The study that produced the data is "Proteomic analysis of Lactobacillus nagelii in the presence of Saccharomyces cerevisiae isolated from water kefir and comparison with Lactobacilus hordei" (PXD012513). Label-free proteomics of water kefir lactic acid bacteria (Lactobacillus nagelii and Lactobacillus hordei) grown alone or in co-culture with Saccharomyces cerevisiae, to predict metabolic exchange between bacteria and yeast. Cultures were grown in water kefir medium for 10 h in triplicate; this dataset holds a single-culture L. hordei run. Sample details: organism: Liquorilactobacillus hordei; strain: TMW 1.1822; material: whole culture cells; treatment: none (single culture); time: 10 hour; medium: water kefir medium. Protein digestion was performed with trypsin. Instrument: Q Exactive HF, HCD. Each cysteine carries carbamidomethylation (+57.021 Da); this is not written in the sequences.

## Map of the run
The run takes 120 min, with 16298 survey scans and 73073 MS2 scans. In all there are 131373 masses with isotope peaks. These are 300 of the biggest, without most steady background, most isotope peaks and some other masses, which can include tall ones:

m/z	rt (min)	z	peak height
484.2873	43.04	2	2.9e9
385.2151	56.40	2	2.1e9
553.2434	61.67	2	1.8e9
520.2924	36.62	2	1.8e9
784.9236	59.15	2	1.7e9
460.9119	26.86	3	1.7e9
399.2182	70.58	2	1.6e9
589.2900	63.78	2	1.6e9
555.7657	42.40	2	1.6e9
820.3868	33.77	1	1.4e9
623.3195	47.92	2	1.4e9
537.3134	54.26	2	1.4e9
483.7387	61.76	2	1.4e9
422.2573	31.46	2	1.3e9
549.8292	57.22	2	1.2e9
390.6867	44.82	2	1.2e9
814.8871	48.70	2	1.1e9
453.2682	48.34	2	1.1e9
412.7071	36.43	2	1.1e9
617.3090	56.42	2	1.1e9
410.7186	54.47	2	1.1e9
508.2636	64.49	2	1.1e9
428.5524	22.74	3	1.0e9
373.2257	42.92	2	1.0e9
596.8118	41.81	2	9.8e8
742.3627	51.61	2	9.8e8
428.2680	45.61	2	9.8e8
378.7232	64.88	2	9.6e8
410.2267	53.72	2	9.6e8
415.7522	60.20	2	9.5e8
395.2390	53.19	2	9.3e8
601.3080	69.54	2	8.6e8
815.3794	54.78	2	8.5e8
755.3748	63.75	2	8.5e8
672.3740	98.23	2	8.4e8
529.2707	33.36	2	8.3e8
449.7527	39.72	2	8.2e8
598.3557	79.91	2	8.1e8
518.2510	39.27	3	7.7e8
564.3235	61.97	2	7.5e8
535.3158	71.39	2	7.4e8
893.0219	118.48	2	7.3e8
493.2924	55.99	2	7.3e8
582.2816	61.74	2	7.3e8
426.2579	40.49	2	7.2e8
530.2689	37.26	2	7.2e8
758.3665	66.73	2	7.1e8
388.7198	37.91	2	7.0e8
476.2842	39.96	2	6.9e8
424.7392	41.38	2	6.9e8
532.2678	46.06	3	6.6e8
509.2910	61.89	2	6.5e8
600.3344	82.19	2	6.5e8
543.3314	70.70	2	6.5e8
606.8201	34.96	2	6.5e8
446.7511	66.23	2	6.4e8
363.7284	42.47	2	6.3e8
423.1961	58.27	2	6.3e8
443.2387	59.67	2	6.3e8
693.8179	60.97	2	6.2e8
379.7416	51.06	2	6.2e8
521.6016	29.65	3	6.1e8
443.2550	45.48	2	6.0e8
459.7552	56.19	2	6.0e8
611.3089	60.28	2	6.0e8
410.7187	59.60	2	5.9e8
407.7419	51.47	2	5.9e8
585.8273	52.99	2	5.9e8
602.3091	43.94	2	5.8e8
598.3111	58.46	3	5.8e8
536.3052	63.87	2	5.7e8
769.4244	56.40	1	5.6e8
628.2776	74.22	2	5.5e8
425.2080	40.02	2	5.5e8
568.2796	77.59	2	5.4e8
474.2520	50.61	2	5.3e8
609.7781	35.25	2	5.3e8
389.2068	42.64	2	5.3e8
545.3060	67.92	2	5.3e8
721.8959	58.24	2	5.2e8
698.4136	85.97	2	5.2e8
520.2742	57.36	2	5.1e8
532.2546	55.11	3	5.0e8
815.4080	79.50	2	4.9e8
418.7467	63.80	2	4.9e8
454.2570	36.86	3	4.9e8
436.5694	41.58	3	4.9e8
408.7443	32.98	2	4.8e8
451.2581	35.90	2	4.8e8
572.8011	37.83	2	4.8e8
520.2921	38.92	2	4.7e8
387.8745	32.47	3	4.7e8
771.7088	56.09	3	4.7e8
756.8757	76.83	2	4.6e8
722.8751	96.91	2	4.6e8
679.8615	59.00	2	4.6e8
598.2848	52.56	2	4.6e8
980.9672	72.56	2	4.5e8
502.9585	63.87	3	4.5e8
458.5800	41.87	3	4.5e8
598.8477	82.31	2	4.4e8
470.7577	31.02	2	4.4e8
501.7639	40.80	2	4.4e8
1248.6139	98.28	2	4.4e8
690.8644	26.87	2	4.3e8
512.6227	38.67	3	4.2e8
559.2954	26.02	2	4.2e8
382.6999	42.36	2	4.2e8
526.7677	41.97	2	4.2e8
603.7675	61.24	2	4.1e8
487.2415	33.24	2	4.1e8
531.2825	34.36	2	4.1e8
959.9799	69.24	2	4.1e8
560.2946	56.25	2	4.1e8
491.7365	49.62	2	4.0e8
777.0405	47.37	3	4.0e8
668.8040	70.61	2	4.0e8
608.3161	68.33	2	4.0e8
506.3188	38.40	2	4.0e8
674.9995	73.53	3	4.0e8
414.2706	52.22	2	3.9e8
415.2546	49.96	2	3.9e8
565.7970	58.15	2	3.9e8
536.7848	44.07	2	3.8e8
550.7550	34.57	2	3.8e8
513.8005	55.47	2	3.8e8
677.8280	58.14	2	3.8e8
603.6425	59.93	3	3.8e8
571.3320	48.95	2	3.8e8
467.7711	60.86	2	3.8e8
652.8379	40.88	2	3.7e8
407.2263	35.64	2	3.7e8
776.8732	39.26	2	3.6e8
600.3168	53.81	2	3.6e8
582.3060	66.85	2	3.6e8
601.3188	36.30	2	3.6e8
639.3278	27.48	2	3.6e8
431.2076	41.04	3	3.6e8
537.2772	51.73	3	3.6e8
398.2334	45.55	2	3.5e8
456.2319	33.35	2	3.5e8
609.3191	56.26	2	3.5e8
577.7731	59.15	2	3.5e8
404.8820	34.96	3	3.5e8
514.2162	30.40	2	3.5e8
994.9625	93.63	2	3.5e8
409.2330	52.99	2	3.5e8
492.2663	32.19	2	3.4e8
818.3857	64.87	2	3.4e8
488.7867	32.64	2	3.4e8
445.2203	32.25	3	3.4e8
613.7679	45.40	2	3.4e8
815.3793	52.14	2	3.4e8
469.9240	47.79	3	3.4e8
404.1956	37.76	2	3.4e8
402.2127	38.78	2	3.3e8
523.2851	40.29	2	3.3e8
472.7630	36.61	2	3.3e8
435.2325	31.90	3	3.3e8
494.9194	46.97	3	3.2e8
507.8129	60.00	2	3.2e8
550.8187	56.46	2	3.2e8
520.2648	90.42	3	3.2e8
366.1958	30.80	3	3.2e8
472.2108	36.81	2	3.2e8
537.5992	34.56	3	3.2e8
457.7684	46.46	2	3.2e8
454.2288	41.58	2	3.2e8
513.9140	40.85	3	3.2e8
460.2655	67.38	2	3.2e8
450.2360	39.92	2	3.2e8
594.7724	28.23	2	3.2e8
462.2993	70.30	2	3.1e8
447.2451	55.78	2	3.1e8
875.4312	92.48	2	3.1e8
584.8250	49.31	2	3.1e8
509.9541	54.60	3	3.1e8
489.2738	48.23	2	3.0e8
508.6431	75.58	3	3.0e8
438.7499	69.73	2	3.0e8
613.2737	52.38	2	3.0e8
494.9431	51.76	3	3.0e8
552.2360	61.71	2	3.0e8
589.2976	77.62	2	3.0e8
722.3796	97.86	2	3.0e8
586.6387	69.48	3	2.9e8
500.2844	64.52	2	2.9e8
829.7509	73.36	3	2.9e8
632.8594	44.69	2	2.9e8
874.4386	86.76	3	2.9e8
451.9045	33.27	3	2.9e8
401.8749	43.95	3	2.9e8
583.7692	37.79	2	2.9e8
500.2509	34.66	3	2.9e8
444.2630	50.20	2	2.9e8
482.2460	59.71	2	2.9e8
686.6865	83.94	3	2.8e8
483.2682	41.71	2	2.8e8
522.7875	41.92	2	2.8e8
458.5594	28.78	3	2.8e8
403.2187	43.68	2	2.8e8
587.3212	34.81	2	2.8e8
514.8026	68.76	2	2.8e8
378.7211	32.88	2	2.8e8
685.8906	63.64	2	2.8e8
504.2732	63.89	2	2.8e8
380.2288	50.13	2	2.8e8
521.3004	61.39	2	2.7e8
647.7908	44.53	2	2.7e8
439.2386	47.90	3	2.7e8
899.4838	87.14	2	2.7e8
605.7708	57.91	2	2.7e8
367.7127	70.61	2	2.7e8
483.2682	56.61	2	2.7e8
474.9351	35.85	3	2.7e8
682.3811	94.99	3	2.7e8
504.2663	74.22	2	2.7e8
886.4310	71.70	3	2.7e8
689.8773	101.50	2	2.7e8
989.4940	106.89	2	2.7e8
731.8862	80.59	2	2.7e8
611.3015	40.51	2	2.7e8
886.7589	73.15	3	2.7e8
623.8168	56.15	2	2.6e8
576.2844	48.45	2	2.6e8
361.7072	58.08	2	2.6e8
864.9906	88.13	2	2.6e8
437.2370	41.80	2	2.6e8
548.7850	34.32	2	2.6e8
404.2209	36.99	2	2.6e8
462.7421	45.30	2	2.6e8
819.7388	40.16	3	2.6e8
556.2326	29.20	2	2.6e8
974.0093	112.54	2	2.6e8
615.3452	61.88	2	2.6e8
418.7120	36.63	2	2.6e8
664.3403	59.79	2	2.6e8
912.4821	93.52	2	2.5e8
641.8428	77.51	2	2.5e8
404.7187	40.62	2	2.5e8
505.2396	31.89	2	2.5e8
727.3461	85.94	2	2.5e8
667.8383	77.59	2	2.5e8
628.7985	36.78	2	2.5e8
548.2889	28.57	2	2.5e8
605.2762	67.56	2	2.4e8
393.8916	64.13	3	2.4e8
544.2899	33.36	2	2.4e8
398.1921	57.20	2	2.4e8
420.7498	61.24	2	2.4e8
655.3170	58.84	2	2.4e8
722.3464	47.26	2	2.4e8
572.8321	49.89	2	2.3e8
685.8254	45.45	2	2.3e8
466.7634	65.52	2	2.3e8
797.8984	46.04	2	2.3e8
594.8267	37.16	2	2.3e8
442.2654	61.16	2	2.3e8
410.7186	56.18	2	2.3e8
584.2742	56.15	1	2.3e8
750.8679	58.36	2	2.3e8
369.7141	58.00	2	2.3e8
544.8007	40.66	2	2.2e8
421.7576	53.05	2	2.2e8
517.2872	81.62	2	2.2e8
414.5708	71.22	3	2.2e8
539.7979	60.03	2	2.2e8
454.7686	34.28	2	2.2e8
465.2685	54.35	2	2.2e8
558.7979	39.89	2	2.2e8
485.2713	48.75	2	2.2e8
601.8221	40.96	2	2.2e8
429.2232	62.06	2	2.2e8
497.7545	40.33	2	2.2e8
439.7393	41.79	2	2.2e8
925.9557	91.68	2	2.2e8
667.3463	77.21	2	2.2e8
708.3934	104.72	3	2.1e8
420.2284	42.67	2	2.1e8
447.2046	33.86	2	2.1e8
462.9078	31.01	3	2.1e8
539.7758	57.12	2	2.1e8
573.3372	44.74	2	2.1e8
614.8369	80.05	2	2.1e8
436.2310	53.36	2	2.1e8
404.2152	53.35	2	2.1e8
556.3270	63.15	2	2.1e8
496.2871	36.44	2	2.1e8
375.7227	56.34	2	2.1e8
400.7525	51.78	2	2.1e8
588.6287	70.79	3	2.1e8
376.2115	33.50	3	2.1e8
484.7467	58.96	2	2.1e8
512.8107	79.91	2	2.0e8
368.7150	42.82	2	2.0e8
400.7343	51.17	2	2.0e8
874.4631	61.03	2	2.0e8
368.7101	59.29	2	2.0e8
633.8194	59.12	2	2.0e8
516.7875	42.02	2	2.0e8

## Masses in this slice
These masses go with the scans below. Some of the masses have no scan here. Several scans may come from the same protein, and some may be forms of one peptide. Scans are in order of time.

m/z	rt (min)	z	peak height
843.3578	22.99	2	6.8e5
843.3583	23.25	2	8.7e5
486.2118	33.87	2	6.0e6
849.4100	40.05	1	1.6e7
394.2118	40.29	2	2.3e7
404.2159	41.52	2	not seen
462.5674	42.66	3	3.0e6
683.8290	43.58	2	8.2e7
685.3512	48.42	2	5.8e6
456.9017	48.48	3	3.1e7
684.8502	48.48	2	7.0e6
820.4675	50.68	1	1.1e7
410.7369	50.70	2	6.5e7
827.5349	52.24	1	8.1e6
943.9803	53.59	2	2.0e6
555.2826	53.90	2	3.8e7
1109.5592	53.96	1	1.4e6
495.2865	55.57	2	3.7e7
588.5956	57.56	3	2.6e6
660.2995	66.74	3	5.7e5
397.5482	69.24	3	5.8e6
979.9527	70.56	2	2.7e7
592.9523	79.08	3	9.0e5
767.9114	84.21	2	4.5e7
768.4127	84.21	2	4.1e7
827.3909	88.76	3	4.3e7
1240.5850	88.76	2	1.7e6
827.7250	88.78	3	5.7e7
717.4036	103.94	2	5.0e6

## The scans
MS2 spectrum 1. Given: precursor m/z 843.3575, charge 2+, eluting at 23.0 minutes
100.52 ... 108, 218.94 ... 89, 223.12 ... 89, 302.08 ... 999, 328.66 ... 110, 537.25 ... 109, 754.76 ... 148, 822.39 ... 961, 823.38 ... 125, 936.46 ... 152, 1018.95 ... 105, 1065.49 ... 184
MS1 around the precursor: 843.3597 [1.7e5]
Fragment assignments: y5 (537.25), y8 (822.39), y9 (936.46), y10 (1065.49)
Peptide matches:
#1 TSSSEEENPTSSSSTR [0.90]

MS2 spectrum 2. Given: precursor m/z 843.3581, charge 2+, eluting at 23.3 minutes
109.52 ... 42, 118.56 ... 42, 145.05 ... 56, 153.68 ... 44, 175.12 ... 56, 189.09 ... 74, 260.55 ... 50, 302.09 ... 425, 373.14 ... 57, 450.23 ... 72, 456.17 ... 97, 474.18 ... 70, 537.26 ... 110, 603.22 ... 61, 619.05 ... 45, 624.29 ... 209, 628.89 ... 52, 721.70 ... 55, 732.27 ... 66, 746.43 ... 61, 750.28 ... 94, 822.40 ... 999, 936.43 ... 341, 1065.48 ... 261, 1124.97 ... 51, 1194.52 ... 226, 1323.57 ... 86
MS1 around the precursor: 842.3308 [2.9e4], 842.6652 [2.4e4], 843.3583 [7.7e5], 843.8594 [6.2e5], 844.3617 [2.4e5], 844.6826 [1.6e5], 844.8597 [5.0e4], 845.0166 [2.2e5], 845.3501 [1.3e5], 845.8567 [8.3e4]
The same precursor as scan 1 and at about the same time. Recurring here: that scan's y5, y8 and y10.
Fragment assignments: y1 (175.12), y4 (450.23), y5 (537.26), y6 (624.29), y8 (822.40), y9 (936.43), y10 (1065.48), y11 (1194.52), y12 (1323.57), b2 (189.09), b7 (750.28), b5-H2O (474.18), b6-H2O (603.22), b7-H2O (732.27), internal-EEN (373.14)
Peptide matches:
#1 TSSSEEENPTSSSSTR [0.99]

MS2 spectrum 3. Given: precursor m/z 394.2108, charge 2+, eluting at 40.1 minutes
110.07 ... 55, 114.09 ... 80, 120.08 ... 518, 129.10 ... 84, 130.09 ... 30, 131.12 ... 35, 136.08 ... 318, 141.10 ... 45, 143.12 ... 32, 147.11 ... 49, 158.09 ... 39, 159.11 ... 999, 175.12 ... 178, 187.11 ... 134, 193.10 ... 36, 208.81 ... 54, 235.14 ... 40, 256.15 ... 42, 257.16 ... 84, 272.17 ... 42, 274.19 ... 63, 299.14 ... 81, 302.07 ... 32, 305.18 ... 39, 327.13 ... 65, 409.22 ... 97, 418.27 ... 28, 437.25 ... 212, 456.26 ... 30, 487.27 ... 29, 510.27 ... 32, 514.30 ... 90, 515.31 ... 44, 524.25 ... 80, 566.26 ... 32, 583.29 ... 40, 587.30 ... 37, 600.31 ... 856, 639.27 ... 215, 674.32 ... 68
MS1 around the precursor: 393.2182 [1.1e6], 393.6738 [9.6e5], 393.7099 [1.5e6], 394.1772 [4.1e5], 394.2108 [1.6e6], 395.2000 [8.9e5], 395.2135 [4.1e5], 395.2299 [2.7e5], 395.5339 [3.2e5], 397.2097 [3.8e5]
Fragment assignments: y1 (175.12), y2 (272.17), y5 (587.30), y6 (674.32), y1-NH3 (158.09)
Peptide matches:
#1 LSAM[+15.9949]PPR [0.60]

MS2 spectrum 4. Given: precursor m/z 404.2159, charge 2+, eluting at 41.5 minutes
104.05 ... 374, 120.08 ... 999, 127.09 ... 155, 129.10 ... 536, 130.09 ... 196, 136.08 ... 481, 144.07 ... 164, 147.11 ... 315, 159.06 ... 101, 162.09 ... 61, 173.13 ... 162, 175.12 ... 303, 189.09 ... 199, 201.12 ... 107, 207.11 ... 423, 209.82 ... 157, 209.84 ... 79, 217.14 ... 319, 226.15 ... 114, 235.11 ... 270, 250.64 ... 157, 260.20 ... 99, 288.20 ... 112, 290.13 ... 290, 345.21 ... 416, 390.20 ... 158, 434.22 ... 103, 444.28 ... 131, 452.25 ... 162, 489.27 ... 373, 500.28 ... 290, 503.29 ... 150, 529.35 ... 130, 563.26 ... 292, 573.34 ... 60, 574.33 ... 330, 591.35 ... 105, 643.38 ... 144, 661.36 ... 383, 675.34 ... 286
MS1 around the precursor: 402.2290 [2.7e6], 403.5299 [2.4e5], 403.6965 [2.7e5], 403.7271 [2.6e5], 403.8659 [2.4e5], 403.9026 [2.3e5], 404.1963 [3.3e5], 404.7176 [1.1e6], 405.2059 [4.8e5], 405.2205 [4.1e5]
Fragment assignments: y1 (147.11), y3 (345.21), y4 (444.28), y5 (591.35), y1-H2O (129.10), y1-NH3 (130.09), y5-H2O (573.34), y5-NH3 (574.33), a2 (189.09), immonium F (120.08)
Peptide matches:
#1 DTFVPTK [0.75]

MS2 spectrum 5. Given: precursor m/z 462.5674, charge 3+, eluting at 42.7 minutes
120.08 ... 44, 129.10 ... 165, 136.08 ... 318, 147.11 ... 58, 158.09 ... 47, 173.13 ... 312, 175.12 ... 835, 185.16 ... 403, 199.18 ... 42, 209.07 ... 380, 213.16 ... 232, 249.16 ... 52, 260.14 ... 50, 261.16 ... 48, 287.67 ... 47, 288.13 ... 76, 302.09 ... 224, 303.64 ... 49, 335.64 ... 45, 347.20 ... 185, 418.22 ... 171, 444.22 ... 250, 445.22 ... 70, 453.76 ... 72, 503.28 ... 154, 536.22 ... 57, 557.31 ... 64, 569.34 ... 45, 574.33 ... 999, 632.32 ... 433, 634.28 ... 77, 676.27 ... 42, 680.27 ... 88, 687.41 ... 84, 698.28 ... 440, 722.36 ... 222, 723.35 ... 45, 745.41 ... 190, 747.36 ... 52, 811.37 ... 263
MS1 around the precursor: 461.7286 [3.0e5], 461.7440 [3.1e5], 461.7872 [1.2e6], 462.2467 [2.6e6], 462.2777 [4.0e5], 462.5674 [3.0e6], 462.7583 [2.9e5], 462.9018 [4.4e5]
Fragment assignments: y1 (175.12), y3 (347.20), y5 (574.33), y5++ (287.67), y6 (687.41), b6 (698.28), b7 (811.37), y1-NH3 (158.09), y4-NH3 (444.22), y5-NH3 (557.31), b6-CH4SO (634.28), b6-H2O (680.27), b7-CH4SO (747.36), immonium Y (136.08)
Peptide matches:
#1 M[+15.9949]KDGSYIINTAR picked at isotope +1 [0.65]

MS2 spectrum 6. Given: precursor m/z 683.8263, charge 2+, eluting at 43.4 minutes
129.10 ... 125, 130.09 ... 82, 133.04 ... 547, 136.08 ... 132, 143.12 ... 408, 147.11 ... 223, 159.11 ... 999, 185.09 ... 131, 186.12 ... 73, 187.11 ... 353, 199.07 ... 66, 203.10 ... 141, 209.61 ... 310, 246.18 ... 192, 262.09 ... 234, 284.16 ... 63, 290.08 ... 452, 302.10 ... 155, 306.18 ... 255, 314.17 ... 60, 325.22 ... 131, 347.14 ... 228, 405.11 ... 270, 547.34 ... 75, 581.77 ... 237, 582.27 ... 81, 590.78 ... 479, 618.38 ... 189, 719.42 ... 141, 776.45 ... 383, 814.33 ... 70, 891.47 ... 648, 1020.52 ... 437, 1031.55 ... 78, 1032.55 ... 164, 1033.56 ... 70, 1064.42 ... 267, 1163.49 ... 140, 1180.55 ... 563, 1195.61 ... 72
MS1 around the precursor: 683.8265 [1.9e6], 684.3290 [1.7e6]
Fragment assignments: y1 (147.11), y2 (246.18), y5 (547.34), y6 (618.38), y7 (719.42), y8 (776.45), y9 (891.47), y10 (1020.52), y11 (1180.55), y11++ (590.78), b2 (187.11), b3 (347.14), y1-H2O (129.10), y1-NH3 (130.09), y11-H2O++ (581.77), y11-NH3++ (582.27), a2 (159.11), internal-CE-CO (262.09), internal-CE (290.08), internal-EDG (302.10), internal-CED (405.11), immonium C(cam) (133.04)
Peptide matches:
#1 SVCEDGTASTIVK [0.99]

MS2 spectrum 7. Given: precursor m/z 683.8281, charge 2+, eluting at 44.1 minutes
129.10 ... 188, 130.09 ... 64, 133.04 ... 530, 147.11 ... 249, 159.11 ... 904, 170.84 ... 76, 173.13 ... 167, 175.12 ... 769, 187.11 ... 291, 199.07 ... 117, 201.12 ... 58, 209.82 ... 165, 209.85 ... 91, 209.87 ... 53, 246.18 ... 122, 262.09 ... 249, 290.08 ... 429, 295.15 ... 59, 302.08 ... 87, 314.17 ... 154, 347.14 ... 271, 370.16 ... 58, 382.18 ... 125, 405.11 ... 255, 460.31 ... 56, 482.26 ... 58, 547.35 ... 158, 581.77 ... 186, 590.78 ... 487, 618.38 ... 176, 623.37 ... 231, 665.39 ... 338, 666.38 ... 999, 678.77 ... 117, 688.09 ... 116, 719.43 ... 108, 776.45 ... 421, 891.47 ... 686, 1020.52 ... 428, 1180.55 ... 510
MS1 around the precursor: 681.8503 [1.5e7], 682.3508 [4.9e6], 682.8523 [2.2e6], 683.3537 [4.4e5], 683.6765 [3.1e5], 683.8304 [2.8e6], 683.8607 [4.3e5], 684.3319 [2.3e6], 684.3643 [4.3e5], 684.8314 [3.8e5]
The same precursor as scan 6. Recurring here: scan 6's y5, y6, y7, y8, y9, y10, y11 and y11++.
Fragment assignments: y1 (147.11), y2 (246.18), y4 (460.31), y5 (547.35), y6 (618.38), y7 (719.43), y8 (776.45), y9 (891.47), y10 (1020.52), y11 (1180.55), y11++ (590.78), b2 (187.11), b3 (347.14), y1-H2O (129.10), y1-NH3 (130.09), y11-H2O++ (581.77), a2 (159.11), internal-CE-CO (262.09), internal-CE (290.08), internal-CED (405.11), immonium C(cam) (133.04)
Peptide matches:
#1 SVCEDGTASTIVK [0.99]

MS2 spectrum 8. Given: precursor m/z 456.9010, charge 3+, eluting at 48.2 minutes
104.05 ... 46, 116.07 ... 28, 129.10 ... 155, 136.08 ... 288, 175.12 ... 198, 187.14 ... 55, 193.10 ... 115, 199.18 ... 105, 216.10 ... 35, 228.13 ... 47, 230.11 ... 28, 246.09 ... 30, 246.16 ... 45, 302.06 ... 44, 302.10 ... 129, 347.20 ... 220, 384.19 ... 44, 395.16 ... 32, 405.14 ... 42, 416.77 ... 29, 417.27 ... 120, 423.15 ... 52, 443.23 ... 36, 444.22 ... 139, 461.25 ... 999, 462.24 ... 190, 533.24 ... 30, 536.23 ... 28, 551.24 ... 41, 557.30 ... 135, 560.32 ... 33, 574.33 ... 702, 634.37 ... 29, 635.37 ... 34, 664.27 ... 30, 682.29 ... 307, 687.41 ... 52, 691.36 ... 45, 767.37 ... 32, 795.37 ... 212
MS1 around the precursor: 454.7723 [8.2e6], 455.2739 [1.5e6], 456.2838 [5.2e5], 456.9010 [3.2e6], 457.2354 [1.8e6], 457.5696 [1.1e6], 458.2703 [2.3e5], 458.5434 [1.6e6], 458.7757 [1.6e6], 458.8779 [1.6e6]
Fragment assignments: y1 (175.12), y2 (246.16), y3 (347.20), y4 (461.25), y5 (574.33), b6 (682.29), b7 (795.37), y4-H2O (443.23), y4-NH3 (444.22), y5-NH3 (557.30), b6-H2O (664.27), internal-NT (216.10), internal-IN (228.13), internal-DGSY (423.15), immonium M (104.05), immonium Y (136.08)
Peptide matches:
#1 MKDGSYIINTAR [0.98]

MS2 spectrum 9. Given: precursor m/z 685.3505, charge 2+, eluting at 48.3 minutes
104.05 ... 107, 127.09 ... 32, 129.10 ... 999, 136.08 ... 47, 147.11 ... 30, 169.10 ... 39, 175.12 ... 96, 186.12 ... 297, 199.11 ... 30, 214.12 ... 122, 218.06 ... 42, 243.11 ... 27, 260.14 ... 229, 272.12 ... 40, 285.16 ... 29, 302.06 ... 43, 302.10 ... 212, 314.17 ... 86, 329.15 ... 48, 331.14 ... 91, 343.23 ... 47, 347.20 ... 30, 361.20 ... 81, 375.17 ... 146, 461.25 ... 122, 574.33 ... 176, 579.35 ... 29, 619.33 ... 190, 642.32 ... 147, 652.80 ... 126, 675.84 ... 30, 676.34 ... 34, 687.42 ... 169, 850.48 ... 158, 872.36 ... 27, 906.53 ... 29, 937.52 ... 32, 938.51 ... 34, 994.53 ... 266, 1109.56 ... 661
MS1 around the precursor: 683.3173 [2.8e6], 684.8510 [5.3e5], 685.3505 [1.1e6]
Fragment assignments: y1 (175.12), y3 (347.20), y4 (461.25), y5 (574.33), y6 (687.42), y7 (850.48), y8 (937.52), y9 (994.53), y10 (1109.56), y11++ (619.33), b2 (260.14), b3 (375.17), b2-NH3 (243.11), prec-H2O++ (675.84), prec-NH3++ (676.34), immonium M (104.05), immonium Y (136.08)
Peptide matches:
#1 MKDGSYIINTAR picked at isotope +1 [0.99]

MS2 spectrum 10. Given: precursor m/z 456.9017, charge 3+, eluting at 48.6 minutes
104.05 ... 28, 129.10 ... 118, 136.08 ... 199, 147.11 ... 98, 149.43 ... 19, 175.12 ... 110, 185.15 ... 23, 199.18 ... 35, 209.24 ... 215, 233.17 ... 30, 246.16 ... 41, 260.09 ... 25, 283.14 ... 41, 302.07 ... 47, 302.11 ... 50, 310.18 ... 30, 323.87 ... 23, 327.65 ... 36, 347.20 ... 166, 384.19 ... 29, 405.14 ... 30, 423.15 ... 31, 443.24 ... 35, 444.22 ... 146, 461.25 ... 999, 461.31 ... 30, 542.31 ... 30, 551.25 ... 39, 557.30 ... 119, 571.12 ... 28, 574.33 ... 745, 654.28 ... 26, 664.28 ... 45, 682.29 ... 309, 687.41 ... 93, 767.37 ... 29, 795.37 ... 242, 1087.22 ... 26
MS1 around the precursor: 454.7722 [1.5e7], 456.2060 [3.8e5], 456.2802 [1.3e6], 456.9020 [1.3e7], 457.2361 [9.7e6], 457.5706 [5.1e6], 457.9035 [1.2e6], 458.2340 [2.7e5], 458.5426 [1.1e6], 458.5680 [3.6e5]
The same precursor as scan 8 and at about the same time. The peaks in common include that scan's b6, b7, y1, y2, y3, y4 and y5.
Fragment assignments: y1 (175.12), y2 (246.16), y3 (347.20), y4 (461.25), y5 (574.33), y6 (687.41), b6 (682.29), b7 (795.37), y4-H2O (443.24), y4-NH3 (444.22), y5-NH3 (557.30), b6-H2O (664.28), a7 (767.37), internal-DGS (260.09), internal-DGSY (423.15), immonium M (104.05), immonium Y (136.08)
Peptide matches:
#1 MKDGSYIINTAR [0.98]

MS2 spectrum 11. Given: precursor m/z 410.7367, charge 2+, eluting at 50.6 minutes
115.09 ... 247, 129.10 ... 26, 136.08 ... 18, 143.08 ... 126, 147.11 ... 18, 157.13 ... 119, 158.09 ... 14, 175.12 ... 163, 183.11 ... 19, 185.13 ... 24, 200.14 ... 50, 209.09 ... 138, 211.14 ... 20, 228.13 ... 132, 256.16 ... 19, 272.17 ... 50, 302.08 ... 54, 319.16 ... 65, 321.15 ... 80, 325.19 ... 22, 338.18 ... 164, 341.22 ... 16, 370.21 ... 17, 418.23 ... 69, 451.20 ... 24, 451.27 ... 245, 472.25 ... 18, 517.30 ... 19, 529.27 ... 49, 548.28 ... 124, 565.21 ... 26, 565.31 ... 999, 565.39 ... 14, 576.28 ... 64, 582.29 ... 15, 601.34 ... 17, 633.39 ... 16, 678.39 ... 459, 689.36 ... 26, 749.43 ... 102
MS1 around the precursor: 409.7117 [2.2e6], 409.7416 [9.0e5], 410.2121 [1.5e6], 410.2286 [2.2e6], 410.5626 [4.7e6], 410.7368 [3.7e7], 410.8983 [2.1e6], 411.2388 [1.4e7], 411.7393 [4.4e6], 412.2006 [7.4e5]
Fragment assignments: y1 (175.12), y2 (338.18), y3 (451.27), y4 (565.31), y5 (678.39), y6 (749.43), b2 (143.08), b3 (256.16), b4 (370.21), y1-NH3 (158.09), y2-NH3 (321.15), y4-NH3 (548.28), a2 (115.09), internal-AI-CO (157.13), internal-AI (185.13), internal-IN-CO (200.14), internal-IN (228.13), internal-INI (341.22), immonium Y (136.08)
Peptide matches:
#1 AAINIYR [0.99]

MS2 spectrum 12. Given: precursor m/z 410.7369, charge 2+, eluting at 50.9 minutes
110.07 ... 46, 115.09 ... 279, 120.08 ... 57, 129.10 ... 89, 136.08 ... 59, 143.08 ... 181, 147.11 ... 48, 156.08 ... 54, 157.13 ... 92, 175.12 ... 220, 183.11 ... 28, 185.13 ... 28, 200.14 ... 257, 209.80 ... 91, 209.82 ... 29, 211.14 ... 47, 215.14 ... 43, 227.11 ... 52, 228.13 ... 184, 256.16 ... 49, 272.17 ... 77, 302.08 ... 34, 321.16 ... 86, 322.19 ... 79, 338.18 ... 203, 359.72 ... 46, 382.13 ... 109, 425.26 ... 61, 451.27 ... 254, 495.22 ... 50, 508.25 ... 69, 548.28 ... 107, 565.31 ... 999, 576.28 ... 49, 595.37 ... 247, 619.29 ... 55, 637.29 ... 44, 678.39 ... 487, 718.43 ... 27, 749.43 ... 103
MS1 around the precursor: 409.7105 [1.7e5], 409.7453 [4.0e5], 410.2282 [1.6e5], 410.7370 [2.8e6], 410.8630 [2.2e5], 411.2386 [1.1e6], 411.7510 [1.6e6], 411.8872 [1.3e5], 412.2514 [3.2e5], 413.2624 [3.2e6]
Same precursor as scan 11 and at about the same time. Shared peaks include that scan's b2, b3, y1, y2, y3, y4, y5 and y6.
Fragment assignments: y1 (175.12), y2 (338.18), y3 (451.27), y4 (565.31), y5 (678.39), y6 (749.43), b2 (143.08), b3 (256.16), y2-NH3 (321.16), y4-NH3 (548.28), a2 (115.09), internal-AI-CO (157.13), internal-AI (185.13), internal-IN-CO (200.14), internal-IN (228.13), immonium Y (136.08)
Peptide matches:
#1 AAINIYR [0.99]

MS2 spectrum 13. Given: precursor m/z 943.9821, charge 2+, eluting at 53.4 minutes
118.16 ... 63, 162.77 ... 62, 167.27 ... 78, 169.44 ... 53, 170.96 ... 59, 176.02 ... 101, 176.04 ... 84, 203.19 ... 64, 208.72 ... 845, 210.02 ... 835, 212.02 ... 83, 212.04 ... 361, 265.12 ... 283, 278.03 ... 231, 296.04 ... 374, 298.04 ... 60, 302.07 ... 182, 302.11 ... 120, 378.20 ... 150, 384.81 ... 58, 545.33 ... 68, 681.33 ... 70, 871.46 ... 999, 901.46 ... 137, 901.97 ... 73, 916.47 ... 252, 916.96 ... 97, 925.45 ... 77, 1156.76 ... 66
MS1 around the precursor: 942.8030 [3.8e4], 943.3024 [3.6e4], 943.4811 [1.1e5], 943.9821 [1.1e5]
Fragment assignments: none made
Peptide matches: unknown

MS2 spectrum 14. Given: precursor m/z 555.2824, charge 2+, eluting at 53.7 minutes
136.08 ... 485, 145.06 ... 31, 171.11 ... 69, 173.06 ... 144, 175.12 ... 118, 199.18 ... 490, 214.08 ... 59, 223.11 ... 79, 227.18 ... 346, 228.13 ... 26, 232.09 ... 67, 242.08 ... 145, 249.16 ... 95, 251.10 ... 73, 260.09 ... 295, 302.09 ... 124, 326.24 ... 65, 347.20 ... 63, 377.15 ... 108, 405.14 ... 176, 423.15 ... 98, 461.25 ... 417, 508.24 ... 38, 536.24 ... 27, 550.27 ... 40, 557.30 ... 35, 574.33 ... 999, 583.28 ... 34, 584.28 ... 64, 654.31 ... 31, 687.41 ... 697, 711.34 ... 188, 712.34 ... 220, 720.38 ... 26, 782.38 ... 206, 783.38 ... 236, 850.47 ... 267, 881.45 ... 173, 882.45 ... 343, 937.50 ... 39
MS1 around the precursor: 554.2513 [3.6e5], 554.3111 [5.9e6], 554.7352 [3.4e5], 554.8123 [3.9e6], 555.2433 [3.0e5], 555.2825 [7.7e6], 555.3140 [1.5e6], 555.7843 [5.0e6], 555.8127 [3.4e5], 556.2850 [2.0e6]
Against scan 8, this peptide measures about 259.13 Da lighter. Shared peaks include that scan's y1, y3, y4 and y5. Moved by the same mass: that scan's b6 to 423.15 (b4 here), b7 to 536.24 (b5 here).
Fragment assignments: y1 (175.12), y3 (347.20), y4 (461.25), y5 (574.33), y6 (687.41), y7 (850.47), y8 (937.50), b2 (173.06), b3 (260.09), b4 (423.15), b5 (536.24), y5-NH3 (557.30), b3-H2O (242.08), b4-H2O (405.14), a2 (145.06), a3 (232.09), a5 (508.24), internal-SY-CO (223.11), internal-IN (228.13), internal-SY (251.10), immonium Y (136.08)
Peptide matches:
#1 DGSYIINTAR [0.99]
Likely interfering peptide: LIVAGASAYSR/2 at m/z 554.31, with b2 (227.18), b3 (326.24), y5 (583.28), y7 (711.34), y8 (782.38), y9 (881.45)

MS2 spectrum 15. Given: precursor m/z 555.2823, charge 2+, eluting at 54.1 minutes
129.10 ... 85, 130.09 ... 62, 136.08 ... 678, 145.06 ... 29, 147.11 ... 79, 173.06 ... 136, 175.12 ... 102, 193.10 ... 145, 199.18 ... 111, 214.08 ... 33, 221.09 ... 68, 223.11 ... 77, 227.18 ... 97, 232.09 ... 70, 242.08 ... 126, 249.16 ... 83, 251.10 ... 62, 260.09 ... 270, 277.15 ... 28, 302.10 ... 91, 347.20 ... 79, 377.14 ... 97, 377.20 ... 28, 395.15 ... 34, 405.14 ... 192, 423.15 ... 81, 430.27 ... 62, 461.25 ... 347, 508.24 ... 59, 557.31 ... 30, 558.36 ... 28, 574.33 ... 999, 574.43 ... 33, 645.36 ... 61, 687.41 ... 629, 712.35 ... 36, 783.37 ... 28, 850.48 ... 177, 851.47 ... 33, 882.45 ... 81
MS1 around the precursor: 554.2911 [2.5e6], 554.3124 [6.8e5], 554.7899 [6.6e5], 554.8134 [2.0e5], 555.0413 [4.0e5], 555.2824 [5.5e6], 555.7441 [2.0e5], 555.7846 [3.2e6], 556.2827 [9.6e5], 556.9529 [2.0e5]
The same precursor as scan 14 and at about the same time. Recurring here: scan 14's b3, b4, y1, y3, y4, y5, y6 and y7.
Fragment assignments: y1 (175.12), y3 (347.20), y4 (461.25), y5 (574.33), y6 (687.41), y7 (850.48), b2 (173.06), b3 (260.09), b4 (423.15), y5-NH3 (557.31), b3-H2O (242.08), b4-H2O (405.14), a2 (145.06), a3 (232.09), a4 (395.15), internal-II-CO (199.18), internal-SY-CO (223.11), internal-II (227.18), internal-YI-CO (249.16), internal-SY (251.10), internal-YI (277.15), immonium Y (136.08)
Peptide matches:
#1 DGSYIINTAR [0.99]

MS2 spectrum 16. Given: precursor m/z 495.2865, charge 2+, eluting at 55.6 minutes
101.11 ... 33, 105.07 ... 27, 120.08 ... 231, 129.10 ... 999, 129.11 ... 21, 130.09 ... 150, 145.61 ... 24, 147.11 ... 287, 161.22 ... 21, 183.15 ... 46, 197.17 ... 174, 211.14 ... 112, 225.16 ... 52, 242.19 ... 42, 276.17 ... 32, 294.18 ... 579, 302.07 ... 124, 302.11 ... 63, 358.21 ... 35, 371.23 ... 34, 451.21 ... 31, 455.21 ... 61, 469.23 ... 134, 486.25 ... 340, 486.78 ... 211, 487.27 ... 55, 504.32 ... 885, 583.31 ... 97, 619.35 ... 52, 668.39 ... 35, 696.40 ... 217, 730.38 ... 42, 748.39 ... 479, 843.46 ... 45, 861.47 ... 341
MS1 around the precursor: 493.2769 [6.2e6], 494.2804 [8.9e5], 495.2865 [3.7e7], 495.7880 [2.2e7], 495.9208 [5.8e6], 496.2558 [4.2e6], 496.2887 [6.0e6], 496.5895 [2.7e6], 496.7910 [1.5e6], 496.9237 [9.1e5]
Fragment assignments: y1 (147.11), y2 (294.18), y4 (504.32), y5 (619.35), y6 (748.39), y7 (861.47), b2 (242.19), b3 (371.23), b4 (486.25), b5 (583.31), b6 (696.40), b7 (843.46), y1-H2O (129.10), y1-NH3 (130.09), y6-H2O (730.38), b2-NH3 (225.16), b4-NH3 (469.23), a1 (101.11), a6 (668.39), prec-NH3++ (486.78), internal-PI-CO (183.15), internal-PI (211.14), internal-PIF (358.21), internal-IEDP (455.21), immonium F (120.08)
Peptide matches:
#1 KIEDPIFK [0.99]

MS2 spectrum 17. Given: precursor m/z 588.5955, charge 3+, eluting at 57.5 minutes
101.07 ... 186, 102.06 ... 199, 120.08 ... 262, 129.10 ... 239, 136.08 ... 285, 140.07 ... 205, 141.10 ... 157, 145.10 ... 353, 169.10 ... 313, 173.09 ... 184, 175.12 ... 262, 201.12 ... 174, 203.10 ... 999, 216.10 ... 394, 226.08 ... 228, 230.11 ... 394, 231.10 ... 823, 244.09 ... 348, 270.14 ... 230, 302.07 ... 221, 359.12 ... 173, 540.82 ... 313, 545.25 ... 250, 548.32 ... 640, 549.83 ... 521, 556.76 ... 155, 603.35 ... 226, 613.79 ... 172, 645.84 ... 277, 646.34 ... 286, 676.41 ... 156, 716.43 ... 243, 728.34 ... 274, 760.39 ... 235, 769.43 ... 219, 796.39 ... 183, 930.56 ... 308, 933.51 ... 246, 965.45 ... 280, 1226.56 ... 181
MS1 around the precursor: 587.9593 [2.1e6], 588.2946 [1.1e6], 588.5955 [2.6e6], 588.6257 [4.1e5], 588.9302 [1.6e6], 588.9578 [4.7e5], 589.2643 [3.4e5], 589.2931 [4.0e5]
Fragment assignments: none made
Peptide matches: unknown

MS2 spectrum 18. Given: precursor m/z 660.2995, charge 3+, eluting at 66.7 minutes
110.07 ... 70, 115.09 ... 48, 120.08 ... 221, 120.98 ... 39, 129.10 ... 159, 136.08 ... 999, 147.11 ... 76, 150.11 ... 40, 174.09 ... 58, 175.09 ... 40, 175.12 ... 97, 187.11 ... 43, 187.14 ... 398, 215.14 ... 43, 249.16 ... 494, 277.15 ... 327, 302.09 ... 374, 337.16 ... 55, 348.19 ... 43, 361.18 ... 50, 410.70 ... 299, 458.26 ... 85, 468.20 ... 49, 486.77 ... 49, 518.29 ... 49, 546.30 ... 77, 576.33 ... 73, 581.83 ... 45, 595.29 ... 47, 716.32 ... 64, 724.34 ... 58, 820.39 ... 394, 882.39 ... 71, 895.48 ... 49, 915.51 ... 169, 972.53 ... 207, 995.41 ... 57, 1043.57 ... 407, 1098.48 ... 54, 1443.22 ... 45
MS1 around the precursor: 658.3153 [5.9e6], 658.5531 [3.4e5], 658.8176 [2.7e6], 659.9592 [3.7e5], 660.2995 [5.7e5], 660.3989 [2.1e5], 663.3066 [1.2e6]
Fragment assignments: y1 (175.12), y4 (595.29), y6 (820.39), y6++ (410.70), y8 (1098.48), b4 (337.16), b5 (468.20), b7 (716.32), immonium H (110.07), immonium F (120.08), immonium Y (136.08)
Peptide matches:
#1 AGHAMTFYDYPQEYQR picked at isotope +2 [0.80]

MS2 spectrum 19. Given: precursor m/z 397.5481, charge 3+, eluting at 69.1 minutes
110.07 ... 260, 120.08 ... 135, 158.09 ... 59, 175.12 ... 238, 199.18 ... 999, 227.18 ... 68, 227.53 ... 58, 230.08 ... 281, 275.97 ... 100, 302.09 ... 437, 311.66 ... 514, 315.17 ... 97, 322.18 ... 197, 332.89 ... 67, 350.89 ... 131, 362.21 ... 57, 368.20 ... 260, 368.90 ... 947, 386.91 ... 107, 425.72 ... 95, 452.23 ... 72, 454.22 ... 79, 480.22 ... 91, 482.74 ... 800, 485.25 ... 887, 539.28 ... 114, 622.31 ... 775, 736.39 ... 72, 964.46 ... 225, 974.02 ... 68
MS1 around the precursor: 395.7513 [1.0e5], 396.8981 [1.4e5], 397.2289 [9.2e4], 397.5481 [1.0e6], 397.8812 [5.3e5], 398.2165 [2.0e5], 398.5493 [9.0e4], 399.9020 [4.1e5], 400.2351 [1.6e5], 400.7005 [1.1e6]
Fragment assignments: none made
Peptide matches: no reliable match

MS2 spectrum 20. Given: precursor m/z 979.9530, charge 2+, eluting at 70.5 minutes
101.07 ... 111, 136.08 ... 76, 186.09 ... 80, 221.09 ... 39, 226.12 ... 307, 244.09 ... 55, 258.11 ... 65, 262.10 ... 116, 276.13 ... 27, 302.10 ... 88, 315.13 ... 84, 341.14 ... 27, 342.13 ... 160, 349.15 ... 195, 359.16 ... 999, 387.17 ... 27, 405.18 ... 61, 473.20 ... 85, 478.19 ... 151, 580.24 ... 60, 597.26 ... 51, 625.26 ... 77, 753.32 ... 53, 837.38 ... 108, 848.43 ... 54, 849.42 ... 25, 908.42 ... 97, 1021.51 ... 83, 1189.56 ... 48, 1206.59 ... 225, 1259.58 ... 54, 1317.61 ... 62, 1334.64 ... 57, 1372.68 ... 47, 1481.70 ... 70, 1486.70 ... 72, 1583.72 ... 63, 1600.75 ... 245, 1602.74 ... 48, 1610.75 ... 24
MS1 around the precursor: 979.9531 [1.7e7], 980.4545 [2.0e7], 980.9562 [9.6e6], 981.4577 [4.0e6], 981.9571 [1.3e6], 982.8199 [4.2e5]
Fragment assignments: y2 (262.10), y3 (359.16), y4 (473.20), y7 (837.38), y8 (908.42), y9 (1021.51), y11 (1206.59), y12 (1334.64), y13 (1481.70), y14 (1610.75), b2 (221.09), b3 (349.15), b4 (478.19), b5 (625.26), b6 (753.32), b11 (1259.58), b12 (1372.68), b13 (1486.70), b14 (1600.75), b15++ (849.42), y2-H2O (244.09), y3-H2O (341.14), y3-NH3 (342.13), y11-NH3 (1189.56), y12-NH3 (1317.61), b14-NH3 (1583.72), a5 (597.26), internal-GQ (186.09), internal-PQ (226.12), internal-QE (258.11), internal-FQ (276.13), internal-GQE (315.13), internal-QEF-H2O (387.17), internal-QEF (405.18), immonium Q (101.07), immonium Y (136.08)
Peptide matches:
#1 YGQEFQGQLAHLNNPQD [0.99]

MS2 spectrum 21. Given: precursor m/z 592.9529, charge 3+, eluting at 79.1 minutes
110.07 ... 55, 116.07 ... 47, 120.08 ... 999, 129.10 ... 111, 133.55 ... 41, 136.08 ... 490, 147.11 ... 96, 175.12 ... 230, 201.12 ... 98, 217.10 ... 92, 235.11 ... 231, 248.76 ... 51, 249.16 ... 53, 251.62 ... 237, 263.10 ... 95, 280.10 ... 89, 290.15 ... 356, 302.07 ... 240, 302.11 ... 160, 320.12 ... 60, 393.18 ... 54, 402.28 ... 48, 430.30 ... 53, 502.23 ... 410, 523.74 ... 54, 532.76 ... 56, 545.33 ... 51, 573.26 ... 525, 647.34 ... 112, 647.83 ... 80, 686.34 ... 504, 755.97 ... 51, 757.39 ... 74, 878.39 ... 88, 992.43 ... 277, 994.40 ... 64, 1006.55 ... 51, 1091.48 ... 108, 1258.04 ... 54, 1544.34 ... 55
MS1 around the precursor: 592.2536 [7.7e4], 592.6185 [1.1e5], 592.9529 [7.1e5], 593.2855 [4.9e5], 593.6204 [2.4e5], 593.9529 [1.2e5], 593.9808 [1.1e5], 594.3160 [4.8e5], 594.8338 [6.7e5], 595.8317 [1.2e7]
Fragment assignments: y1 (175.12), y2 (290.15), y4 (502.23), y4++ (251.62), y5 (573.26), y6 (686.34), b7 (878.39), b8 (992.43), b9 (1091.48), immonium H (110.07), immonium F (120.08), immonium Y (136.08)
Peptide matches:
#1 MFHELGYNVLAPDDR [0.99]

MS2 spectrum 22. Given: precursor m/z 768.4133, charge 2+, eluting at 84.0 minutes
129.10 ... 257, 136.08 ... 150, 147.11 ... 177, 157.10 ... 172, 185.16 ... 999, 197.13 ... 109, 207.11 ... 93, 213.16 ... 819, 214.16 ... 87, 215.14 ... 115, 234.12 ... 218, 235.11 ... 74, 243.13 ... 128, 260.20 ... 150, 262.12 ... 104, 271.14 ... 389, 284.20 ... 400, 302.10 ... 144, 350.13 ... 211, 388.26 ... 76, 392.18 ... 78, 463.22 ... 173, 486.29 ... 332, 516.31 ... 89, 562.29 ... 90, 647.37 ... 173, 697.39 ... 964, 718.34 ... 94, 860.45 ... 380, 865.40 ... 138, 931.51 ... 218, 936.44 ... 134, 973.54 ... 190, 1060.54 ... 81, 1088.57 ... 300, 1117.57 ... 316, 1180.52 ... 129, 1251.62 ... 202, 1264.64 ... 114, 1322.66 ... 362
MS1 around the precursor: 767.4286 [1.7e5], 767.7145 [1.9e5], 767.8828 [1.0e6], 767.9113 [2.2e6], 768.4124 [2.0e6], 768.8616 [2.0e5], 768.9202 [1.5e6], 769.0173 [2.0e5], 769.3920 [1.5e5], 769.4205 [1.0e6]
Fragment assignments: y1 (147.11), y2 (260.20), y4 (486.29), y6 (697.39), y7 (860.45), y8 (973.54), y9 (1088.57), y10 (1251.62), y11 (1322.66), b2 (213.16), b3 (284.20), b5 (562.29), y1-H2O (129.10), a2 (185.16), internal-AY-CO (207.11), internal-EL-CO (215.14), internal-AY (235.11), internal-EL (243.13), internal-AYD (350.13), internal-YDL (392.18), internal-IAYD (463.22), immonium Y (136.08)
Peptide matches:
#1 VIAYDLYPNPELK picked at isotope +1 [0.99]

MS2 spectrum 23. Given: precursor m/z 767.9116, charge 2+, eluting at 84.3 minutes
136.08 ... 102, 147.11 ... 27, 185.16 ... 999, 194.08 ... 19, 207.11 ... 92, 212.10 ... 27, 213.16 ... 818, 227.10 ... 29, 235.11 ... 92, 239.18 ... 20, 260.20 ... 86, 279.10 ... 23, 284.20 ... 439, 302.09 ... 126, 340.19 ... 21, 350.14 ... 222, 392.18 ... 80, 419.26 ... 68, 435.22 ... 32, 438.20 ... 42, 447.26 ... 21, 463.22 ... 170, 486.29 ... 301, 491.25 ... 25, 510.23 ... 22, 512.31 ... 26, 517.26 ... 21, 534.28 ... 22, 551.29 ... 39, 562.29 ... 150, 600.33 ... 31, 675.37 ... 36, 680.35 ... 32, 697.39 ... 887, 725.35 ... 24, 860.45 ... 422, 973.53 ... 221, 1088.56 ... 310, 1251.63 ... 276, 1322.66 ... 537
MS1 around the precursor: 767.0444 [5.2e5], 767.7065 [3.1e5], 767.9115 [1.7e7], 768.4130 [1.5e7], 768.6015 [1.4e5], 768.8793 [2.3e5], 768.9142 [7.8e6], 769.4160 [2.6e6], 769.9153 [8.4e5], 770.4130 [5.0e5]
Fragment assignments: y1 (147.11), y2 (260.20), y4 (486.29), y5 (600.33), y6 (697.39), y7 (860.45), y8 (973.53), y9 (1088.56), y10 (1251.63), y11 (1322.66), b2 (213.16), b3 (284.20), b4 (447.26), b5 (562.29), b6 (675.37), a2 (185.16), a4 (419.26), internal-AY-CO (207.11), internal-PN (212.10), internal-PE (227.10), internal-AY (235.11), internal-YD (279.10), internal-PEL (340.19), internal-AYD (350.14), internal-YDL (392.18), internal-PNPE (438.20), internal-IAYD (463.22), internal-PNPEL (551.29), immonium Y (136.08)
Peptide matches:
#1 VIAYDLYPNPELK [0.99]

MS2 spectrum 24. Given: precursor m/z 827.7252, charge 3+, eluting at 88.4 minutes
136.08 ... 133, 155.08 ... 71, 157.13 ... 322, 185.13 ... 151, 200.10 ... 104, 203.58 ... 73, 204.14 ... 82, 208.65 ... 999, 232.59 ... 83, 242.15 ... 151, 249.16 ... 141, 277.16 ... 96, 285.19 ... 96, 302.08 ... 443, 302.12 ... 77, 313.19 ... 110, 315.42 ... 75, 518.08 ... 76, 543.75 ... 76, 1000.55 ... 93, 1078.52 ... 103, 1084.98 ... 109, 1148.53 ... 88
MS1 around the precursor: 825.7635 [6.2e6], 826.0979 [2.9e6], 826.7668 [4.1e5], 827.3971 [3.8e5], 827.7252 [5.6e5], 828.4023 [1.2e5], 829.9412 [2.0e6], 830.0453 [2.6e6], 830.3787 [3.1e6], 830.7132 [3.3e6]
Fragment assignments: y2 (204.14), y21++ (1148.53), b2 (185.13), b3 (242.15), b4 (313.19), a2 (157.13), a4 (285.19), internal-AGA (200.10), immonium Y (136.08)
Peptide matches:
#1 LAGAALDTYENESDIFNHDLSGK picked at isotope +1 [0.60]

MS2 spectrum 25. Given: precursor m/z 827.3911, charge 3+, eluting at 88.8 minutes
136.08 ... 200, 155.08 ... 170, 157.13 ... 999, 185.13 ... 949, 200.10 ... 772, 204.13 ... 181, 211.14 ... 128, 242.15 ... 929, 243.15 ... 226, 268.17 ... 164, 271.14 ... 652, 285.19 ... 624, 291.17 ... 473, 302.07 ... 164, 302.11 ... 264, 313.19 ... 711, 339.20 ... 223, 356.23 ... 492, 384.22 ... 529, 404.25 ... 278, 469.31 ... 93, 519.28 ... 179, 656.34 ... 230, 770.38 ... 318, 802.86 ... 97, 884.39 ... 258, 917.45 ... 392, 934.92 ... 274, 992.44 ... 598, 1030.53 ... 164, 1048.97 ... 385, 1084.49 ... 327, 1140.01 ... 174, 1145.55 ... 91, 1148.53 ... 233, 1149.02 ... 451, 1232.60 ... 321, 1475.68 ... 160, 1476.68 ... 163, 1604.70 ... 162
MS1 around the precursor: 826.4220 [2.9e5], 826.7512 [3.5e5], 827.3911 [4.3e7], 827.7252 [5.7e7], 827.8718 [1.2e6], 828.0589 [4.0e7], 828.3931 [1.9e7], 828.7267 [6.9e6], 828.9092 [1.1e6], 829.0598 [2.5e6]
Fragment assignments: y2 (204.13), y3 (291.17), y4 (404.25), y5 (519.28), y6 (656.34), y7 (770.38), y8 (917.45), y9 (1030.53), y10 (1145.55), y11 (1232.60), y13 (1475.68), y14 (1604.70), y14++ (802.86), y15++ (884.39), y16++ (934.92), y17++ (992.44), y18++ (1048.97), y19++ (1084.49), y21++ (1148.53), b2 (185.13), b3 (242.15), b4 (313.19), b5 (384.22), y21-NH3++ (1140.01), a2 (157.13), a4 (285.19), a5 (356.23), internal-AGA (200.10), internal-AGAA (271.14), immonium Y (136.08), y21++ isotope (1149.02), y13 isotope (1476.68)
Peptide matches:
#1 LAGAALDTYENESDIFNHDLSGK [0.99]

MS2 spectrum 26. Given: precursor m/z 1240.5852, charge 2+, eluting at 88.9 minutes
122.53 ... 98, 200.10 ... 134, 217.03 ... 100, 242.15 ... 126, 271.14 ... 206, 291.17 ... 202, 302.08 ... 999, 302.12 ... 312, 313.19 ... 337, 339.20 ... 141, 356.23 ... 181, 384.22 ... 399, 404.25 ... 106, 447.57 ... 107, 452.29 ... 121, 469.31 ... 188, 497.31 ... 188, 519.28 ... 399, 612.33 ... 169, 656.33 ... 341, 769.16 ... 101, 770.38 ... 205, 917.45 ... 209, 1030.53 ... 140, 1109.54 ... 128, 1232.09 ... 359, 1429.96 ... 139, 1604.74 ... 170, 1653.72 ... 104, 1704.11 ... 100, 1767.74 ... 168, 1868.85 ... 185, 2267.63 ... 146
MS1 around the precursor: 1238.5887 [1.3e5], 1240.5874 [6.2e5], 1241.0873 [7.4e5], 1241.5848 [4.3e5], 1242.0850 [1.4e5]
Same neutral mass as scan 25, in a different charge state and at about the same time. The peaks in common include scan 25's b5, y3, y4, y5, y6, y7, y8 and y9.
Fragment assignments: y3 (291.17), y4 (404.25), y5 (519.28), y6 (656.33), y7 (770.38), y8 (917.45), y9 (1030.53), y14 (1604.74), y16 (1868.85), b3 (242.15), b4 (313.19), b5 (384.22), b6 (497.31), b7 (612.33), a5 (356.23), a6 (469.31), prec-NH3++ (1232.09), internal-AGA (200.10), internal-AGAA (271.14)
Peptide matches:
#1 LAGAALDTYENESDIFNHDLSGK [0.99]

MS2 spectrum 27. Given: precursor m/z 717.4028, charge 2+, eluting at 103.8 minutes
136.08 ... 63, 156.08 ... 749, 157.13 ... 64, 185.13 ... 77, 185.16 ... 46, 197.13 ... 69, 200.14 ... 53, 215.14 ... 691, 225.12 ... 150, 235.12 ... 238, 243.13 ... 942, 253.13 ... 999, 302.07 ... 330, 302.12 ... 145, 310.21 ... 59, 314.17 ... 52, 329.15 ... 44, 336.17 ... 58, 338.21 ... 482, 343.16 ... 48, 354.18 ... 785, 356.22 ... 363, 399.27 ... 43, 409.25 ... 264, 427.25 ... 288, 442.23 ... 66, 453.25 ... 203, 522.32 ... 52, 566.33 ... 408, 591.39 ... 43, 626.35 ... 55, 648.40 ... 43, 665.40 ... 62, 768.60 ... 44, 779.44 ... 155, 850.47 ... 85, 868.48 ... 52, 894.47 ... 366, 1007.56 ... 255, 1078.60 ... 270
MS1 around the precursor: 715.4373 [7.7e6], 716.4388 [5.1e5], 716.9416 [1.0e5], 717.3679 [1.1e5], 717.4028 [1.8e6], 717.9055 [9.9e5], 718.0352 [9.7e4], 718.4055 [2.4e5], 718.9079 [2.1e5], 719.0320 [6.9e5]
Fragment assignments: y1 (156.08), y2 (253.13), y3 (354.18), y4 (453.25), y5 (566.33), y6 (665.40), y7 (779.44), y8 (894.47), y9 (1007.56), b2 (243.13), b3 (356.22), b4 (427.25), b8 (868.48), y2-H2O (235.12), y3-H2O (336.17), b2-H2O (225.12), b3-H2O (338.21), b4-H2O (409.25), b8-H2O (850.47), a2 (215.14), internal-LA-CO (157.13), internal-LA (185.13), internal-DNV (329.15), internal-LDN (343.16), internal-LDNV (442.23)
Peptide matches:
#1 ELLALDNVLVTPH [0.99]

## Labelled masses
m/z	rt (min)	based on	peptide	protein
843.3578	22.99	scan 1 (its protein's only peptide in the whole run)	TSSSEEENPTSSSSTR	Extracellular protein (A0A3Q8CJJ0) (rests on one peptide)
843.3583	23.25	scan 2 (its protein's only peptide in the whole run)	TSSSEEENPTSSSSTR	Extracellular protein (A0A3Q8CJJ0) (rests on one peptide)
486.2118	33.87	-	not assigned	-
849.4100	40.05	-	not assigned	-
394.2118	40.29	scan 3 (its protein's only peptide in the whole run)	LSAM[+15.9949]PPR (uncertain)	BDF2, if the peptide is right (rests on one peptide)
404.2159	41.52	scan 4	DTFVPTK (uncertain)	Alpha/beta hydrolase (A0A3S6QPH1), if the peptide is right
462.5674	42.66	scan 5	M[+15.9949]KDGSYIINTAR picked at isotope +1 (uncertain)	Lactate dehydrogenase (A0A3S6QQF8), if the peptide is right
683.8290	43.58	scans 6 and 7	SVCEDGTASTIVK	Lactate dehydrogenase (A0A3S6QQF8)
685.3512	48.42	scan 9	MKDGSYIINTAR picked at isotope +1	Lactate dehydrogenase (A0A3S6QQF8)
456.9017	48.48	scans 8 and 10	MKDGSYIINTAR	Lactate dehydrogenase (A0A3S6QQF8)
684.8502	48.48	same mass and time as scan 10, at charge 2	MKDGSYIINTAR	Lactate dehydrogenase (A0A3S6QQF8)
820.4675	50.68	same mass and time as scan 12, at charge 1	AAINIYR	Lactate dehydrogenase (A0A3S6QQF8)
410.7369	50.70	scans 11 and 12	AAINIYR	Lactate dehydrogenase (A0A3S6QQF8)
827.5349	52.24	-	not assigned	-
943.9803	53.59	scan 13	not assigned	-
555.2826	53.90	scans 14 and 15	DGSYIINTAR	Lactate dehydrogenase (A0A3S6QQF8)
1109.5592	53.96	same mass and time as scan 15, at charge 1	DGSYIINTAR	Lactate dehydrogenase (A0A3S6QQF8)
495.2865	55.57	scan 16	KIEDPIFK	Lactate dehydrogenase (A0A3S6QQF8)
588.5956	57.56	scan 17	not assigned	-
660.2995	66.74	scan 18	AGHAMTFYDYPQEYQR picked at isotope +2 (uncertain)	Alpha/beta hydrolase (A0A3S6QPH1), if the peptide is right
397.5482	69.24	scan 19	not assigned	-
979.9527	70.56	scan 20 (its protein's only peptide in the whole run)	YGQEFQGQLAHLNNPQD	Ammonium transporter (A0A3Q8CXX6) (rests on one peptide)
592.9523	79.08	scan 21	MFHELGYNVLAPDDR	Alpha/beta hydrolase (A0A3S6QPH1)
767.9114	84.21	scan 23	VIAYDLYPNPELK	Lactate dehydrogenase (A0A3S6QQF8)
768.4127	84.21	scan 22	VIAYDLYPNPELK picked at isotope +1	Lactate dehydrogenase (A0A3S6QQF8)
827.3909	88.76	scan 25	LAGAALDTYENESDIFNHDLSGK	Lactate dehydrogenase (A0A3S6QQF8)
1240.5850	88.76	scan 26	LAGAALDTYENESDIFNHDLSGK	Lactate dehydrogenase (A0A3S6QQF8)
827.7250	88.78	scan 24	LAGAALDTYENESDIFNHDLSGK picked at isotope +1 (uncertain)	Lactate dehydrogenase (A0A3S6QQF8), if the peptide is right
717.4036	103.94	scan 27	ELLALDNVLVTPH	Lactate dehydrogenase (A0A3S6QQF8)

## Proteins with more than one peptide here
- Scans 6, 7, 8, 9, 10, 11, 12, 14, 15, 16, 22, 23, 25, 26 and 27: 8 peptides of Lactate dehydrogenase (BSQ49_06755, A0A3S6QQF8, Liquorilactobacillus hordei). These scans cover residues 158-164, 170-182, 223-234, 252-295 and 317-329 of its 329 residues. Scans 5 and 24 may belong here too.